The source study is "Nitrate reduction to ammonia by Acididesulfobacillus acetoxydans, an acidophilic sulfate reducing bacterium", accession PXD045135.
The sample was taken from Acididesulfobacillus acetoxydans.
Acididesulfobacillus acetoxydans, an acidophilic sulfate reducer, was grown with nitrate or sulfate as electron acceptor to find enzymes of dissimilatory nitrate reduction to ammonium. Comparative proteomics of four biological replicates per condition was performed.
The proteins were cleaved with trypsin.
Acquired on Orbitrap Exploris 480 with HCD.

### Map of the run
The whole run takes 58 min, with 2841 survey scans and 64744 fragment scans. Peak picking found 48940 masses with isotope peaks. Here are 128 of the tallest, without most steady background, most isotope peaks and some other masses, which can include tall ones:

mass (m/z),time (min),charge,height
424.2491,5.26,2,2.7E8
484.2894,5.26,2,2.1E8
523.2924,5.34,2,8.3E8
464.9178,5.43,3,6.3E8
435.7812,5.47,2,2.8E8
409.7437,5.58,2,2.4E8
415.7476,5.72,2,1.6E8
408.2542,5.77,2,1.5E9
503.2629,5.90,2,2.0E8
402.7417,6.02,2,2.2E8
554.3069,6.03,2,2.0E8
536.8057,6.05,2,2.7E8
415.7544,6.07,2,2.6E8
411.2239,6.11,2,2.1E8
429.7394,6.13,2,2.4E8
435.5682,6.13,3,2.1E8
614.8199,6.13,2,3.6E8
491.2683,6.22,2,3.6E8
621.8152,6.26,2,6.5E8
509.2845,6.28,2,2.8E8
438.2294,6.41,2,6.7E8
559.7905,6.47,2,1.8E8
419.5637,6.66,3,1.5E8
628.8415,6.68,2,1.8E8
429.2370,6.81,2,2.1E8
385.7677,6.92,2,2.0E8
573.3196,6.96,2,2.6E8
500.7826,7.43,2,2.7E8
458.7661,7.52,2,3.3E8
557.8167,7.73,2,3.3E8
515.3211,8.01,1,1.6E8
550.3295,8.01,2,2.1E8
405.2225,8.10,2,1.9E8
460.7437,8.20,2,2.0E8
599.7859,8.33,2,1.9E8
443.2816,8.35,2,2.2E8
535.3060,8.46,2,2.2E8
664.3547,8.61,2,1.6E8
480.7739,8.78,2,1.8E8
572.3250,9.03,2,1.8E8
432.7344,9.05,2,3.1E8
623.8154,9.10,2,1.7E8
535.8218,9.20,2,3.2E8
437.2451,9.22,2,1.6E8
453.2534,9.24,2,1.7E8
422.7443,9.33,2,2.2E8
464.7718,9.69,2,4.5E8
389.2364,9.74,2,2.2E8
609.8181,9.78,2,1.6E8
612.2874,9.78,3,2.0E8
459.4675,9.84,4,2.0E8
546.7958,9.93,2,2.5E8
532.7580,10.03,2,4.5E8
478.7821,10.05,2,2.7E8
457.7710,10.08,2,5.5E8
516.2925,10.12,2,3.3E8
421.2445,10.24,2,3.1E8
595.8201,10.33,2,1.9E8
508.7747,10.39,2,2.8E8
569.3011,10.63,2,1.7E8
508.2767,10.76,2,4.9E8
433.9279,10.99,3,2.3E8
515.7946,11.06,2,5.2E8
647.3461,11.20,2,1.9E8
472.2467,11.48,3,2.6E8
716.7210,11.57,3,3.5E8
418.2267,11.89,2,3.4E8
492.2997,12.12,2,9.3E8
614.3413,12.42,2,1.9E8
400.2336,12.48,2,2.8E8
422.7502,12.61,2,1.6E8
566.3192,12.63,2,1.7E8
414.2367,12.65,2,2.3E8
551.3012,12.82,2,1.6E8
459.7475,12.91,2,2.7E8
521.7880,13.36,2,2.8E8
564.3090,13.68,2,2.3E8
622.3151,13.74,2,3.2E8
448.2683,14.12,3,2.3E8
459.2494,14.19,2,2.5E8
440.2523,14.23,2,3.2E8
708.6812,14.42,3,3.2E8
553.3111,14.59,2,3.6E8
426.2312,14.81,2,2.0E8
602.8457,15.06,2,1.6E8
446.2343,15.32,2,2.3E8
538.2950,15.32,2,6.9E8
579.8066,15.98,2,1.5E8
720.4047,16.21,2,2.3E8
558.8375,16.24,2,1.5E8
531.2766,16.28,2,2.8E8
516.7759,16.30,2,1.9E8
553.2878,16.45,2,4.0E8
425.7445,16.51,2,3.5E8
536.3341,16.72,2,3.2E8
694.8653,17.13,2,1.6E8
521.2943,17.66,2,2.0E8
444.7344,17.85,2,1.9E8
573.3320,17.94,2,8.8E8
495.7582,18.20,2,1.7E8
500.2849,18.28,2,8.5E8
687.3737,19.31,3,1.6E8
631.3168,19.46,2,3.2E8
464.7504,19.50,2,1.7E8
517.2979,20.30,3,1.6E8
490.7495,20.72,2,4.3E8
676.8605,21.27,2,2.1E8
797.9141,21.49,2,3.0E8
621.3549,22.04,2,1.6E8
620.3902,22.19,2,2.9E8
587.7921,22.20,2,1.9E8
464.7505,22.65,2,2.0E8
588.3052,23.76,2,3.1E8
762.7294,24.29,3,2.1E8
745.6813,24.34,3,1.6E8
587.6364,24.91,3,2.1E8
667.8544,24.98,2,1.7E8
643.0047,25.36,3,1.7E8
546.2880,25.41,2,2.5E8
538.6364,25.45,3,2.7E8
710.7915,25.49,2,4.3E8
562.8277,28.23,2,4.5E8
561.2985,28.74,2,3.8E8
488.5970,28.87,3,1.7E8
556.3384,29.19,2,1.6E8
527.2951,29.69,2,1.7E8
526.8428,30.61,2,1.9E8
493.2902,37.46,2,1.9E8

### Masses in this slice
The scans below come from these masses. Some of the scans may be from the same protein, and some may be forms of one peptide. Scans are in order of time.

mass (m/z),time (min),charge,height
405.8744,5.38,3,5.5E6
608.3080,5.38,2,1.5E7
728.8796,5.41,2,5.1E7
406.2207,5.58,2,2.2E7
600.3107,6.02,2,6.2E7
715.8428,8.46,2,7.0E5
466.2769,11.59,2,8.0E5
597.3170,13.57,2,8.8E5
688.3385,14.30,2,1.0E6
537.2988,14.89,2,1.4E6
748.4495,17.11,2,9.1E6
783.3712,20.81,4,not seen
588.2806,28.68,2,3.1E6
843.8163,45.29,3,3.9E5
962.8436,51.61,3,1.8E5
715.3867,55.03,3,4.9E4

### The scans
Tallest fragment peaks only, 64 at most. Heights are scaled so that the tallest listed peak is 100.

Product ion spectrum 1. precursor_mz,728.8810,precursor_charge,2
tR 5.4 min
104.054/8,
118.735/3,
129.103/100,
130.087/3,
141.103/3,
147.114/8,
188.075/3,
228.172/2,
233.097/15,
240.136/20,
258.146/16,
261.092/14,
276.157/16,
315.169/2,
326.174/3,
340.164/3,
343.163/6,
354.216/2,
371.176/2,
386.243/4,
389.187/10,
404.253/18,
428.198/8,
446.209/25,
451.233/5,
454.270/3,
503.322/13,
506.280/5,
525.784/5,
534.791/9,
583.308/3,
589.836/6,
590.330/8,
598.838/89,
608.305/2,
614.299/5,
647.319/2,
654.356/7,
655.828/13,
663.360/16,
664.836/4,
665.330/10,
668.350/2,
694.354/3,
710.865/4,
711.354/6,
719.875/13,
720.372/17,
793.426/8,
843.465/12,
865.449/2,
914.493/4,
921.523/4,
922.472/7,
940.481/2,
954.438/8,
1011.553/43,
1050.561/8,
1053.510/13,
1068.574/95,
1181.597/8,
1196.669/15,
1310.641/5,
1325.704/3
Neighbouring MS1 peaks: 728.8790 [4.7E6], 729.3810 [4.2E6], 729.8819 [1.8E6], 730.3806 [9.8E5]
Interpreted peaks: 147.114 y1 | 276.157 y2 | 404.253 y3 | 503.322 y4 | 843.465 y7 | 914.493 y8 | 1011.553 y9 | 506.280 y9++ | 1068.574 y10 | 534.791 y10++ | 1196.669 y11 | 598.838 y11++ | 1325.704 y12 | 663.360 y12++ | 261.092 b2 | 389.187 b3 | 446.209 b4 | 614.299 b6 | 954.438 b9 | 1053.510 b10 | 1181.597 b11 | 1310.641 b12 | 655.828 b12++ | 129.103 y1-H2O | 130.087 y1-NH3 | 258.146 y2-H2O | 386.243 y3-H2O | 1050.561 y10-H2O | 525.784 y10-H2O++ | 589.836 y11-H2O++ | 590.330 y11-NH3++ | 654.356 y12-H2O++ | 371.176 b3-H2O | 428.198 b4-H2O | 647.319 b12-NH3++ | 233.097 a2 | 719.875 precursor-H2O++ | 720.372 precursor-NH3++ | 228.172 internal VK | 315.169 internal EKG | 326.174 internal PEV | 340.164 internal GPAN | 354.216 internal KGPA | 454.270 internal PEVK | 583.308 internal PEVKE | 608.305 internal PANPEV | 104.054 immonium M
Peptide: MEKGPANPEVKEK
Assignment confidence: 0.98
Competing matches: none

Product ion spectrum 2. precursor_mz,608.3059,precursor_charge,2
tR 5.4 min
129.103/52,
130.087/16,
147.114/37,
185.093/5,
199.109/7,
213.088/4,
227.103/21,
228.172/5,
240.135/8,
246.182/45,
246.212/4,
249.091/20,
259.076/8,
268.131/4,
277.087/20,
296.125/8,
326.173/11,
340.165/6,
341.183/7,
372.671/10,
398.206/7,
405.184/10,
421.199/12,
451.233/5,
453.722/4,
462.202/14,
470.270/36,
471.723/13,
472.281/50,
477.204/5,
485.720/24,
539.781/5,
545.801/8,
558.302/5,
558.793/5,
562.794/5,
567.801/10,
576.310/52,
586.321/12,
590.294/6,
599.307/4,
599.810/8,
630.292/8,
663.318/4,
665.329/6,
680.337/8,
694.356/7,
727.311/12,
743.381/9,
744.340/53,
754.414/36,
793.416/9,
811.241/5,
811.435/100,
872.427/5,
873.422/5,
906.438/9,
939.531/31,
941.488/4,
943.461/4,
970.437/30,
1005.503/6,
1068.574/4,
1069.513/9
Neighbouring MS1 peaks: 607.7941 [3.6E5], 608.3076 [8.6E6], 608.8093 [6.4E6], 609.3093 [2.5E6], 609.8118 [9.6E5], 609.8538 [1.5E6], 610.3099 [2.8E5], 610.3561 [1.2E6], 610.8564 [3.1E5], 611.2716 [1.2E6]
Interpreted peaks: 147.114 y1 | 246.182 y2 | 472.281 y4 | 586.321 y5 | 754.414 y7 | 811.435 y8 | 939.531 y9 | 470.270 y9++ | 1068.574 y10 | 277.087 b2 | 405.184 b3 | 462.202 b4 | 630.292 b6 | 744.340 b7 | 372.671 b7++ | 421.199 b8++ | 970.437 b9 | 485.720 b9++ | 1069.513 b10 | 129.103 y1-H2O | 130.087 y1-NH3 | 228.172 y2-H2O | 793.416 y8-H2O | 213.088 b2-CH4SO | 259.076 b2-H2O | 341.183 b3-CH4SO | 398.206 b4-CH4SO | 680.337 b7-CH4SO | 727.311 b7-NH3 | 906.438 b9-CH4SO | 477.204 b9-NH3++ | 1005.503 b10-CH4SO | 249.091 a2 | 576.310 precursor-CH4SO++ | 599.307 precursor-H2O++ | 199.109 internal PE-CO | 227.103 internal PE | 326.173 internal PEV | 340.165 internal GPAN
Peptide: M(ox)EKGPANPEVK
Assignment confidence: 0.99
Competing matches: none

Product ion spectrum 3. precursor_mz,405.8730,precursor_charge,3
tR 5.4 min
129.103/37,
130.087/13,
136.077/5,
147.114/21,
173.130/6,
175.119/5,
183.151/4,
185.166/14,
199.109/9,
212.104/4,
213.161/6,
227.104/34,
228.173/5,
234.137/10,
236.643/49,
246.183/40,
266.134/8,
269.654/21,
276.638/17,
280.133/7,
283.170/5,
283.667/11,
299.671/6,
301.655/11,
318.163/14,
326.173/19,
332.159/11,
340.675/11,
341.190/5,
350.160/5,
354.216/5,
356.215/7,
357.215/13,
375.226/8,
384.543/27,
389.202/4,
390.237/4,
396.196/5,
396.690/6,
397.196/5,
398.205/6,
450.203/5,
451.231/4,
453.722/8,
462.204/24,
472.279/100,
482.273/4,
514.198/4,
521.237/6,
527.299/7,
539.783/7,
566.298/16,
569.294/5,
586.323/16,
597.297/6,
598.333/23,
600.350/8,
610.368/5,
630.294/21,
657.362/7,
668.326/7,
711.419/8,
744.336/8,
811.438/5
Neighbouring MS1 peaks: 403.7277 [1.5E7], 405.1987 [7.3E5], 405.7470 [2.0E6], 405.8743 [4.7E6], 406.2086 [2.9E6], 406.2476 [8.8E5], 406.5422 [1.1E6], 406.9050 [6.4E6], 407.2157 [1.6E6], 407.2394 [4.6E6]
Same neutral mass as scan 2, at another charge and at about the same time. The peaks in common include scan 2's b4, b6, b7, y1, y2, y4, y5 and y8.
Interpreted peaks: 147.114 y1 | 246.183 y2 | 375.226 y3 | 472.279 y4 | 236.643 y4++ | 586.323 y5 | 657.362 y6 | 811.438 y8 | 462.204 b4 | 280.133 b5++ | 630.294 b6 | 744.336 b7 | 129.103 y1-H2O | 130.087 y1-NH3 | 228.173 y2-H2O | 357.215 y3-H2O | 569.294 y5-NH3 | 398.205 b4-CH4SO | 566.298 b6-CH4SO | 384.543 precursor-CH4SO+++ | 199.109 internal PE-CO | 212.104 internal NP | 227.104 internal PE | 326.173 internal PEV | 354.216 internal KGPA
Peptide: M(ox)EKGPANPEVK
Assignment confidence: 0.99
Competing matches: none
Probable co-eluting peptide: VLAHVSGK, 2+, precursor 405.75. Ions: 213.161 b2 | 390.237 y4 | 527.299 y5 | 598.333 y6 | 711.419 y7

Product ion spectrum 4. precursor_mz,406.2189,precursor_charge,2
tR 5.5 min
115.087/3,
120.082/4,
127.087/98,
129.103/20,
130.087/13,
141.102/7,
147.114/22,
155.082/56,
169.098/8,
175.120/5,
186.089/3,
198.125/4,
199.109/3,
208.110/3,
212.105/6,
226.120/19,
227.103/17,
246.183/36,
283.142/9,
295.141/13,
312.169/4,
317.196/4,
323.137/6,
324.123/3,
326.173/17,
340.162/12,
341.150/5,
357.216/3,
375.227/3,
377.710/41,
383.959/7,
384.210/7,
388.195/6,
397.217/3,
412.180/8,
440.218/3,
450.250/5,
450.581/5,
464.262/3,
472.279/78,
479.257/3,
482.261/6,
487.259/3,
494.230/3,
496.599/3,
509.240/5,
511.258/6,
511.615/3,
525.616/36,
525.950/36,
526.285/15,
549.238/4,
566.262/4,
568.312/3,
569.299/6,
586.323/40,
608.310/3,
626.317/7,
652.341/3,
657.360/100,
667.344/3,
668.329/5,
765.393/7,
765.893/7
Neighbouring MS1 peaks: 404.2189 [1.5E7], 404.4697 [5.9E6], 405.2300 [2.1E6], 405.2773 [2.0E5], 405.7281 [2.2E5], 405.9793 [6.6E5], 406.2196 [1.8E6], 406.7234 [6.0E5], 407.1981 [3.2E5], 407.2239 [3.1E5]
Compared with scan 3, this peptide measures about 404.17 Da lighter. Shared peaks include scan 3's y1, y2, y3, y4, y5 and y6. Shifted by that mass: scan 3's b6 to 226.120 (b3 here), b7 to 340.162 (b4 here).
Interpreted peaks: 147.114 y1 | 246.183 y2 | 375.227 y3 | 472.279 y4 | 586.323 y5 | 657.360 y6 | 377.710 y7++ | 155.082 b2 | 226.120 b3 | 340.162 b4 | 566.262 b6 | 129.103 y1-H2O | 130.087 y1-NH3 | 357.216 y3-H2O | 568.312 y5-H2O | 569.299 y5-NH3 | 208.110 b3-H2O | 323.137 b4-NH3 | 549.238 b6-NH3 | 127.087 a2 | 198.125 a3 | 312.169 a4 | 397.217 precursor-H2O++ | 141.102 internal PA-CO | 169.098 internal PA | 186.089 internal AN | 199.109 internal PE-CO | 212.105 internal NP | 227.103 internal PE | 283.142 internal PAN | 326.173 internal PEV | 341.150 internal NPE | 440.218 internal NPEV | 509.240 internal PANPE | 608.310 internal PANPEV
Peptide: GPANPEVK
Assignment confidence: 0.99
Competing matches: none

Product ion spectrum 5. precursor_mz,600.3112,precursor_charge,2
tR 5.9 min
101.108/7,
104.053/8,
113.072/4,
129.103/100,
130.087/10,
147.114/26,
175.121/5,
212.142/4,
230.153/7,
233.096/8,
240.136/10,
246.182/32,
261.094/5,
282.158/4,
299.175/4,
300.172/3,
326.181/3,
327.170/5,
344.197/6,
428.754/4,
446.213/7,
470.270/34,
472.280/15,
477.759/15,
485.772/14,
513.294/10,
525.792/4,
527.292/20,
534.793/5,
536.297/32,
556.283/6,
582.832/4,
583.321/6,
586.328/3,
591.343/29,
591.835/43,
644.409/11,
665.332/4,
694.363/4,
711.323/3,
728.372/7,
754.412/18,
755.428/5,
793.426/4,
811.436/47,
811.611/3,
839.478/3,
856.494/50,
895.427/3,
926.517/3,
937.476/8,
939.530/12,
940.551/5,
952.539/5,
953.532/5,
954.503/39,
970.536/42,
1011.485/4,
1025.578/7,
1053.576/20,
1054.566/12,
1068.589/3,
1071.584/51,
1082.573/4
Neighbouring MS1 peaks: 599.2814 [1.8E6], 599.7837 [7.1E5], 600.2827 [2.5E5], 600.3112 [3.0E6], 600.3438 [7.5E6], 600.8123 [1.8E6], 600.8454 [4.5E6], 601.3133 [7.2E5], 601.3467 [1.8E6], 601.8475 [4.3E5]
Relative to scan 3, the neutral mass is about 15.99 Da lighter. Recurring here: scan 3's y1, y2, y4, y5 and y8. Moved by the same mass: scan 3's b4 to 446.213.
Interpreted peaks: 147.114 y1 | 246.182 y2 | 472.280 y4 | 586.328 y5 | 754.412 y7 | 811.436 y8 | 939.530 y9 | 470.270 y9++ | 1068.589 y10 | 534.793 y10++ | 261.094 b2 | 446.213 b4 | 129.103 y1-H2O | 130.087 y1-NH3 | 793.426 y8-H2O | 525.792 y10-H2O++ | 711.323 b7-NH3 | 233.096 a2 | 101.108 immonium K | 104.053 immonium M
Peptide: MEKGPANPEVK
Assignment confidence: 0.99
Competing matches: none

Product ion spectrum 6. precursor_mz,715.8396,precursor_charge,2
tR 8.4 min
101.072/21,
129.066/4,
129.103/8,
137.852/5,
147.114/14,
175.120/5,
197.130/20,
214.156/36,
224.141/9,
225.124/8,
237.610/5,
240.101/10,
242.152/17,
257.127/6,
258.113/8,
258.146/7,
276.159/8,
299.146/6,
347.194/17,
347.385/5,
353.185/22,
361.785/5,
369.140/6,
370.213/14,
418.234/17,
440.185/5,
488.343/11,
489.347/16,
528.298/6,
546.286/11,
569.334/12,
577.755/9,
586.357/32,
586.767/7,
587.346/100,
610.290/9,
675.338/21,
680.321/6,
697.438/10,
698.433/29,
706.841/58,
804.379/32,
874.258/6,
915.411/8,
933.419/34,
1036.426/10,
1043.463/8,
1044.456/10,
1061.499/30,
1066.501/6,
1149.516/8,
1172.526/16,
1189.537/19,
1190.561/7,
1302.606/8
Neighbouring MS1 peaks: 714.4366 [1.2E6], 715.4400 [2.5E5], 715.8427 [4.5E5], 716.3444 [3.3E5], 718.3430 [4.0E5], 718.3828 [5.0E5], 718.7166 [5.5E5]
Interpreted peaks: 147.114 y1 | 276.159 y2 | 347.194 y3 | 418.234 y4 | 546.286 y5 | 675.338 y6 | 804.379 y7 | 933.419 y8 | 1061.499 y9 | 1189.537 y10 | 1302.606 y11 | 242.152 b2 | 370.213 b3 | 129.103 y1-H2O | 258.146 y2-H2O | 915.411 y8-H2O | 1043.463 y9-H2O | 1044.456 y9-NH3 | 1172.526 y10-NH3 | 586.767 y10-NH3++ | 224.141 b2-H2O | 225.124 b2-NH3 | 353.185 b3-NH3 | 610.290 b5-NH3 | 1066.501 b9-H2O | 101.072 a1 | 214.156 a2 | 706.841 precursor-H2O++ | 240.101 internal QE-H2O | 257.127 internal QQ | 258.113 internal QE
Peptide: QLQQEEEQAAEK
Assignment confidence: 0.90
Competing matches: none

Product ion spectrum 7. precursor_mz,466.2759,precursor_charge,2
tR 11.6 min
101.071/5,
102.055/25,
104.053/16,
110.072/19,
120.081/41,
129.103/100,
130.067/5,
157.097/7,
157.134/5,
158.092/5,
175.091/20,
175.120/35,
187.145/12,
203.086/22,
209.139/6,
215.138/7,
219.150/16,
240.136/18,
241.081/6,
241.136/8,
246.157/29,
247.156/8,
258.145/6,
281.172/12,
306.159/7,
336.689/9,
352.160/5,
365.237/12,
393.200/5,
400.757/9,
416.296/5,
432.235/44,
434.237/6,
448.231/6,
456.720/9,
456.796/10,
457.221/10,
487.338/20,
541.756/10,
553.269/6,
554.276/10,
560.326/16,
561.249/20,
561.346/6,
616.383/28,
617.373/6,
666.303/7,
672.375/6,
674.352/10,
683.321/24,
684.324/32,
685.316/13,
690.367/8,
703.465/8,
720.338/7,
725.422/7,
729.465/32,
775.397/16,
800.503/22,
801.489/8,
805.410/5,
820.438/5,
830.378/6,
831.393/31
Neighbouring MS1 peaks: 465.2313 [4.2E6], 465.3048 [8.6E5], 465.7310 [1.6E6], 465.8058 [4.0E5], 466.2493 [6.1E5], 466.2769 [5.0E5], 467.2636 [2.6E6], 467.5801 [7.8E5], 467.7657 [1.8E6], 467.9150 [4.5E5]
Interpreted peaks: 416.296 y3 | 487.338 y4 | 616.383 y5 | 729.465 y6 | 365.237 y6++ | 800.503 y7 | 400.757 y7++ | 203.086 b2 | 129.103 y1-H2O | 175.091 a2 | 102.055 immonium E | 104.053 immonium M
Peptide: MALEAIRK
Assignment confidence: 0.99
Competing matches: none

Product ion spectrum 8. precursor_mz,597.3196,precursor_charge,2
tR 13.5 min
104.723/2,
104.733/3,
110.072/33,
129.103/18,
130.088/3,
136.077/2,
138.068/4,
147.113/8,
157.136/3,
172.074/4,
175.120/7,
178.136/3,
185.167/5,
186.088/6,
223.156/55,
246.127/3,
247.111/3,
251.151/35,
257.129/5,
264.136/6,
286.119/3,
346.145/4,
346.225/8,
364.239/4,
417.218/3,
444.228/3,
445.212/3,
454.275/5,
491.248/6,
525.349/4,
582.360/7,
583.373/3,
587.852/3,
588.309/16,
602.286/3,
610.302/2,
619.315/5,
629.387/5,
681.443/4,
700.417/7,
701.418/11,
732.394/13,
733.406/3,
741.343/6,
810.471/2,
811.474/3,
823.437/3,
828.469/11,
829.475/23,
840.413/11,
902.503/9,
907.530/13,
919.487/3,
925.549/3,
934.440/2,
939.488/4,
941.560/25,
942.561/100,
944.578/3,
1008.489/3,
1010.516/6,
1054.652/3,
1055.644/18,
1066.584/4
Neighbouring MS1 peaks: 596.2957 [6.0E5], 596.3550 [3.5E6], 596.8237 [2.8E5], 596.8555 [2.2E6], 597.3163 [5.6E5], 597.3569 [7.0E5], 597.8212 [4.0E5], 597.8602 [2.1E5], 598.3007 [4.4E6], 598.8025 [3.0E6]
Interpreted peaks: 147.113 y1 | 491.248 y5 | 246.127 y5++ | 619.315 y6 | 732.394 y7 | 902.503 y9 | 129.103 y1-H2O | 130.088 y1-NH3 | 602.286 y6-NH3 | 346.145 b3-NH3 | 444.228 b4-H2O | 445.212 b4-NH3 | 264.136 a2 | 588.309 precursor-H2O++ | 136.077 immonium Y
Peptide: QYAVLQGGTEK
Assignment confidence: 0.80
Competing matches: none
Probable co-eluting peptide: HILQAANAVVR, 2+, precursor 596.35. Ions: 175.120 y1 | 251.151 b2 | 364.239 b3 | 700.417 y7 | 828.469 y8 | 941.560 y9

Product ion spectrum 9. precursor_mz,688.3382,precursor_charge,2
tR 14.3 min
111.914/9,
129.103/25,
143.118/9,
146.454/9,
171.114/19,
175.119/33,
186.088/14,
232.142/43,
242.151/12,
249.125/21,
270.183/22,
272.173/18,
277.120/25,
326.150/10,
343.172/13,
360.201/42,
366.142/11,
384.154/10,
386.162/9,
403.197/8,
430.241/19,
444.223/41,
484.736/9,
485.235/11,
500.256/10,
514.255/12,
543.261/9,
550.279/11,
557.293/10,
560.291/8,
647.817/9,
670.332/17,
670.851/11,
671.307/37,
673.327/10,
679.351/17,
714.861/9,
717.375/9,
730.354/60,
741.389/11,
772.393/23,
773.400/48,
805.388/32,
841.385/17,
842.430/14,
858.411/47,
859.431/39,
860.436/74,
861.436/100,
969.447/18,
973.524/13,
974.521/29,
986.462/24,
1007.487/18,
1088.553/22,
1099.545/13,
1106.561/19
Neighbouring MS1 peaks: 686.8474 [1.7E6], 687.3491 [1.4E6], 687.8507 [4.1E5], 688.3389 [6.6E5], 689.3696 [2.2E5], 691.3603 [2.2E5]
Interpreted peaks: 175.119 y1 | 272.173 y2 | 430.241 y4 | 673.327 y6 | 730.354 y7 | 858.411 y8 | 986.462 y9 | 1099.545 y10 | 550.279 y10++ | 277.120 b2 | 841.385 y8-NH3 | 969.447 y9-NH3 | 484.736 y9-H2O++ | 500.256 b4-H2O | 249.125 a2
Peptide: EFLQQGQDSAPR
Assignment confidence: 0.99
Competing matches: none
Probable co-eluting peptide: GAGTNLSGGTIPDGR, 2+, precursor 686.85. Ions: 186.088 b3 | 232.142 y2 | 444.223 y4 | 772.393 y8 | 859.431 y9

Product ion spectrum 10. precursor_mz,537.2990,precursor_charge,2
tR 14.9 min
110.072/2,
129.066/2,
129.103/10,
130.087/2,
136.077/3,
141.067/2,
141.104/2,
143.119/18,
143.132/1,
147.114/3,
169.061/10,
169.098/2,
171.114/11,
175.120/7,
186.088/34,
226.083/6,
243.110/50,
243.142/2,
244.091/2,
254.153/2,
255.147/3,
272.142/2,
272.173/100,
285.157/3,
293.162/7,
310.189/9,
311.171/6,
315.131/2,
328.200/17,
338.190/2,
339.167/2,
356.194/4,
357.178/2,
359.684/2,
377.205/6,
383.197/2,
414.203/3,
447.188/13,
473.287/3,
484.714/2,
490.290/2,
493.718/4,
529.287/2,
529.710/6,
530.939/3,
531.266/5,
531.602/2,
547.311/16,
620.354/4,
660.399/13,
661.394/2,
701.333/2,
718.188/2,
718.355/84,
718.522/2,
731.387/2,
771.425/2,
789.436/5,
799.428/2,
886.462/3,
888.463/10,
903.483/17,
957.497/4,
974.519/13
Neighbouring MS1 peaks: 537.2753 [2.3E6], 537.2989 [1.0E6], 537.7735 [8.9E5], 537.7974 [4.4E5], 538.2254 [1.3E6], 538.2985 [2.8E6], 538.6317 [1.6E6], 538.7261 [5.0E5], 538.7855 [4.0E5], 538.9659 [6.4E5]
Interpreted peaks: 147.114 y1 | 377.205 y3 | 490.290 y4 | 547.311 y5 | 660.399 y6 | 789.436 y7 | 903.483 y8 | 974.519 y9 | 171.114 b2 | 285.157 b3 | 414.203 b4 | 129.103 y1-H2O | 130.087 y1-NH3 | 771.425 y7-H2O | 886.462 y8-NH3 | 957.497 y9-NH3 | 143.119 a2 | 315.131 internal ANE | 339.167 internal NEL-H2O | 357.178 internal NEL
Peptide: VANELGLTEK
Assignment confidence: 0.99
Competing matches: none

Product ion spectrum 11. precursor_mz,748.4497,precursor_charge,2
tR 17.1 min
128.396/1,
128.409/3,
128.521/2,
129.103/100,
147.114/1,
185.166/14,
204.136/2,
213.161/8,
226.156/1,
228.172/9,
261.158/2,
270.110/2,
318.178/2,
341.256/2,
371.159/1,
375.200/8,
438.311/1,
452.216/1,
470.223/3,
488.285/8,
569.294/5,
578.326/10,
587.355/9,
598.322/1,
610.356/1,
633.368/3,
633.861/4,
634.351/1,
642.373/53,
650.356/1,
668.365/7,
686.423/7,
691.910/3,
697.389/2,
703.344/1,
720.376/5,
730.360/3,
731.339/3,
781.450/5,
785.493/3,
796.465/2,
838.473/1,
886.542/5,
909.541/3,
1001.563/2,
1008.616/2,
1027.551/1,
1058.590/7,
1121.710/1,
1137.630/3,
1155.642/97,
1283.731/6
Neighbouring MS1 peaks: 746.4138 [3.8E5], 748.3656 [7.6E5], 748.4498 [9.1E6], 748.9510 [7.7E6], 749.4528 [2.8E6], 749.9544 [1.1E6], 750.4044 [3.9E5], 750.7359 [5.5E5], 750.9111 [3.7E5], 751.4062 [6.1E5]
Interpreted peaks: 147.114 y1 | 204.136 y2 | 261.158 y3 | 318.178 y4 | 375.200 y5 | 488.285 y6 | 587.355 y7 | 686.423 y8 | 785.493 y9 | 886.542 y10 | 1001.563 y11 | 1058.590 y12 | 1155.642 y13 | 578.326 y13++ | 1283.731 y14 | 642.373 y14++ | 691.910 y15++ | 213.161 b2 | 341.256 b3 | 438.311 b4 | 610.356 b6 | 909.541 b9 | 1008.616 b10 | 1121.710 b11 | 129.103 y1-H2O | 1137.630 y13-H2O | 633.368 y14-H2O++ | 633.861 y14-NH3++ | 185.166 a2 | 226.156 internal KP | 228.172 internal VK | 270.110 internal PGD | 371.159 internal PGDT | 470.223 internal PGDTV | 569.294 internal PGDTVV
Peptide: IVKPGDTVVVIGGGGK
Assignment confidence: 0.99
Competing matches: none

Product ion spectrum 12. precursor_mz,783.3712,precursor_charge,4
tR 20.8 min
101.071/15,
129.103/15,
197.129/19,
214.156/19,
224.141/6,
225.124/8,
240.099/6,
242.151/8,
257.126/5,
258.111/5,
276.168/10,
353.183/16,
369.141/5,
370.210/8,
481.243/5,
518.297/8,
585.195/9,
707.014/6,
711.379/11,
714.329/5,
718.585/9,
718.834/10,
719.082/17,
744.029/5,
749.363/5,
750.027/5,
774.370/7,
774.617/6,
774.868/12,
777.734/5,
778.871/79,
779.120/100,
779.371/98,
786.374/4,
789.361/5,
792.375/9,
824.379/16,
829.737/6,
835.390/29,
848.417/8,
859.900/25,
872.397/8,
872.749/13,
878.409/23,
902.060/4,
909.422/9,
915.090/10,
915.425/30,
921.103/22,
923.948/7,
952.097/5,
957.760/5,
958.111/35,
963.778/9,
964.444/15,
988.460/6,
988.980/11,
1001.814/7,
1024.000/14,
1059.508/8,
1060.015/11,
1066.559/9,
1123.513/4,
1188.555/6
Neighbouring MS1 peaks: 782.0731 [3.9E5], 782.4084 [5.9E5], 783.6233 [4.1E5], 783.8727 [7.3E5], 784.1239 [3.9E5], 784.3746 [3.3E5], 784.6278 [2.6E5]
Interpreted peaks: 276.168 y2 | 518.297 y4 | 848.417 y8 | 824.379 y15++ | 859.900 y16++ | 923.948 y17++ | 988.460 y18++ | 1024.000 y19++ | 1059.508 y20++ | 749.363 y21+++ | 792.375 y22+++ | 835.390 y23+++ | 878.409 y24+++ | 921.103 y25+++ | 963.778 y26+++ | 242.151 b2 | 370.210 b3 | 909.422 b25+++ | 774.370 y7-NH3 | 915.425 y17-NH3++ | 224.141 b2-H2O | 225.124 b2-NH3 | 353.183 b3-NH3 | 481.243 b4-NH3 | 101.071 a1 | 214.156 a2 | 778.871 precursor-H2O++++ | 779.120 precursor-NH3++++ | 240.099 internal QE-H2O | 257.126 internal QQ | 258.111 internal QE | 779.371 precursor-NH3++++ M+1 | 1060.015 y20++ M+1
Peptide: QLQQEEEQAAEKAAAEREQDGTGDLETR
Assignment confidence: 0.99
Competing matches: none

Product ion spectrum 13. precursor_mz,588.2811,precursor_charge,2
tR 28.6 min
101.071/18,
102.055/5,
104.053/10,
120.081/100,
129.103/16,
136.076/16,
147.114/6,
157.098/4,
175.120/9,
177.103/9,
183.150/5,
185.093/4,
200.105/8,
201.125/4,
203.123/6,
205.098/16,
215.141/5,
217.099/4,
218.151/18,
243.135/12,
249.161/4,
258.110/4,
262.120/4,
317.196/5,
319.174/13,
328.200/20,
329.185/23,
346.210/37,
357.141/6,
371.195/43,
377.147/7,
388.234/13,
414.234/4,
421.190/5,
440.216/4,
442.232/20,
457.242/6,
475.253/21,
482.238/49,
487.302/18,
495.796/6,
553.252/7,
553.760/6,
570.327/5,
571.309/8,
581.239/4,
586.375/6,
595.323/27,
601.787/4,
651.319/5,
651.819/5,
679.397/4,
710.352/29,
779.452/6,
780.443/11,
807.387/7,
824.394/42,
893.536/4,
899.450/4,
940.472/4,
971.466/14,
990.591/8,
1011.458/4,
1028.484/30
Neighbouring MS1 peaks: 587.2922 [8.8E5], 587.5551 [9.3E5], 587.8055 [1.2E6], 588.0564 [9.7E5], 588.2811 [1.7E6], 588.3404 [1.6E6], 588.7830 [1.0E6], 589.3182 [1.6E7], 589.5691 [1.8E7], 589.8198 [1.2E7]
Interpreted peaks: 175.120 y1 | 319.174 y3 | 482.238 y4 | 595.323 y5 | 710.352 y6 | 824.394 y7 | 971.466 y8 | 1028.484 y9 | 205.098 b2 | 581.239 b5 | 1011.458 y9-NH3 | 177.103 a2 | 262.120 internal FN | 377.147 internal FND | 120.081 immonium F | 136.076 immonium Y
Peptide: FGFNDIYSGR
Assignment confidence: 0.99
Competing matches: none
Probable co-eluting peptide: MVNIAMHGHNPVLSEMVVAAAR, 4+, precursor 587.55. Ions: 317.196 y3 | 388.234 y4 | 487.302 y5 | 586.375 y6

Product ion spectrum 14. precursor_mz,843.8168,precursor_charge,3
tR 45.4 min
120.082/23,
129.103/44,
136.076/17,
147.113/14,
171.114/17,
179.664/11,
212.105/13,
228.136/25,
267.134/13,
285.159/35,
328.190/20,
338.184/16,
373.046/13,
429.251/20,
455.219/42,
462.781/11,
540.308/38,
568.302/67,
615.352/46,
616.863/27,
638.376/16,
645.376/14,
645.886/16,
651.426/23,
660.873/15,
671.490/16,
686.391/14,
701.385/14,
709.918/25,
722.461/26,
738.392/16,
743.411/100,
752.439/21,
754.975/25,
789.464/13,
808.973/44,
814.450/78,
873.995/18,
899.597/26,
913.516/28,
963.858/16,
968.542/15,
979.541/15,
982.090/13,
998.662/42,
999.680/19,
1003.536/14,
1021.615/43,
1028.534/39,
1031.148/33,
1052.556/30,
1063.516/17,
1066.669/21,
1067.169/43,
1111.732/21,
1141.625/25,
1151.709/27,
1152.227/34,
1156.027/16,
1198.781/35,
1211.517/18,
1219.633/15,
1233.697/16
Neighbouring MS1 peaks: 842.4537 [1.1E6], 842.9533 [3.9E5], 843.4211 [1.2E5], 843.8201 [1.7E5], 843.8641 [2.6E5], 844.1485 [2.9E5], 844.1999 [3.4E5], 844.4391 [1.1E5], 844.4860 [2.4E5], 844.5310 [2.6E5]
Interpreted peaks: 147.113 y1 | 615.352 y6 | 686.391 y7 | 743.411 y8 | 814.450 y9 | 913.516 y10 | 1028.534 y11 | 1141.625 y12 | 455.219 b4 | 568.302 b5 | 645.376 b12++ | 808.973 b15++ | 129.103 y1-H2O | 429.251 y4-H2O | 540.308 a5 | 328.190 internal VLD | 651.426 internal PQKLAL
Peptide: IPEDIPQKLALAVLDVAGAPAQTAK
Assignment confidence: 0.90
Competing matches: none
Probable co-eluting peptide: LNGLAVRVPTPNVSLVDLVAILKK, 3+, precursor 843.86. Ions: 228.136 b2 | 285.159 b3 | 671.490 y6 | 899.597 y8 | 998.662 y9 | 1198.781 y11

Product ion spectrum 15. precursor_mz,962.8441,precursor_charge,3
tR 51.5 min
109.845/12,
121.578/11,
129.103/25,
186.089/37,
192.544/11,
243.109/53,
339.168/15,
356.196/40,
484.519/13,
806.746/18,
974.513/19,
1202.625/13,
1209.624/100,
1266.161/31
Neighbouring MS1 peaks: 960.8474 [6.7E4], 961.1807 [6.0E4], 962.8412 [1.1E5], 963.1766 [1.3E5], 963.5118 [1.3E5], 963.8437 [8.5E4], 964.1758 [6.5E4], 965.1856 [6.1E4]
Interpreted peaks: 974.513 y9 | 1202.625 y11 | 1209.624 y21++ | 1266.161 y22++ | 186.089 b2 | 243.109 b3 | 356.196 b4 | 129.103 y1-H2O | 339.168 b4-NH3
Peptide: NAGILPQSVLDDFKWEVANELGLTEK
Assignment confidence: 0.60
Competing matches: none

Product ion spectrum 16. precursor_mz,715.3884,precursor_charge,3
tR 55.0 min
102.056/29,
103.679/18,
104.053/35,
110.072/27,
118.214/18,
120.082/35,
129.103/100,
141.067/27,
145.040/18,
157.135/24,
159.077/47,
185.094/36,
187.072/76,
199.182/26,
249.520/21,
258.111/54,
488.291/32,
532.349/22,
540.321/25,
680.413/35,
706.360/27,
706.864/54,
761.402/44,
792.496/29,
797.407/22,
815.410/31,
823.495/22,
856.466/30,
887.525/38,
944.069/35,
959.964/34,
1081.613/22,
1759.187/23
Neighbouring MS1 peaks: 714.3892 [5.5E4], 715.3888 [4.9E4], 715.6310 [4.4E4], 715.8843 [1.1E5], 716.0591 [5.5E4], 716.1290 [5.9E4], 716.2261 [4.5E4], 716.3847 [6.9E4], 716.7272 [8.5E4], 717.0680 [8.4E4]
Interpreted peaks: nothing assigned
Peptide: no peptide assigned

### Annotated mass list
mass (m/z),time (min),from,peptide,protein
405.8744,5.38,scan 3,M(ox)EKGPANPEVK,MarR-type HTH domain (A0A8S0WW30)
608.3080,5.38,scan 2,M(ox)EKGPANPEVK,MarR-type HTH domain (A0A8S0WW30)
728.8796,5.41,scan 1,MEKGPANPEVKEK,MarR-type HTH domain (A0A8S0WW30)
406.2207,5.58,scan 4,GPANPEVK,MarR-type HTH domain (A0A8S0WW30)
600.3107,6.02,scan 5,MEKGPANPEVK,MarR-type HTH domain (A0A8S0WW30)
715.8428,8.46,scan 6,QLQQEEEQAAEK,AMP-dependent synthetase/ligase (A0A8S0WP26)
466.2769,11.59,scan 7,MALEAIRK,AMP-dependent synthetase/ligase (A0A8S0WP26)
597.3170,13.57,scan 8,QYAVLQGGTEK (uncertain),"Type I phosphodiesterase / nucleotide pyrophosphatase (A0A8S0X6W5), if the peptide is right"
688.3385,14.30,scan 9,EFLQQGQDSAPR,AMP-dependent synthetase/ligase (A0A8S0WP26)
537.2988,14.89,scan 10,VANELGLTEK,"Small acid-soluble spore protein, alpha/beta-type, conserved site (A0A8S0Y2W3)"
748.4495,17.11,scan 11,IVKPGDTVVVIGGGGK,"L-erythro-3,5-diaminohexanoate dehydrogenase (A0A8S0XBM3)"
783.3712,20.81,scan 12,QLQQEEEQAAEKAAAEREQDGTGDLETR,AMP-dependent synthetase/ligase (A0A8S0WP26)
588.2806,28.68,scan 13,FGFNDIYSGR,Type I phosphodiesterase / nucleotide pyrophosphatase (A0A8S0X6W5)
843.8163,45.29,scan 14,IPEDIPQKLALAVLDVAGAPAQTAK,"L-erythro-3,5-diaminohexanoate dehydrogenase (A0A8S0XBM3)"
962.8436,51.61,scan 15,NAGILPQSVLDDFKWEVANELGLTEK (uncertain),"Small acid-soluble spore protein, alpha/beta-type, conserved site (A0A8S0Y2W3), if the peptide is right"
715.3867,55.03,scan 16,not assigned,-

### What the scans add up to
- Scans 1, 2, 3, 4 and 5: 3 peptides of MarR-type HTH domain (DEACI_0670, A0A8S0WW30). These scans cover residues 1-13 of its 73 residues.
- Scans 6, 7, 9 and 12: 4 peptides of AMP-dependent synthetase/ligase (DEACI_1579, A0A8S0WP26). These scans cover residues 208-219, 307-314 and 568-595 of its 604 residues.
- Scans 11 and 14: 2 peptides of L-erythro-3,5-diaminohexanoate dehydrogenase (DEACI_2072, A0A8S0XBM3). These scans cover residues 163-203 of its 352 residues.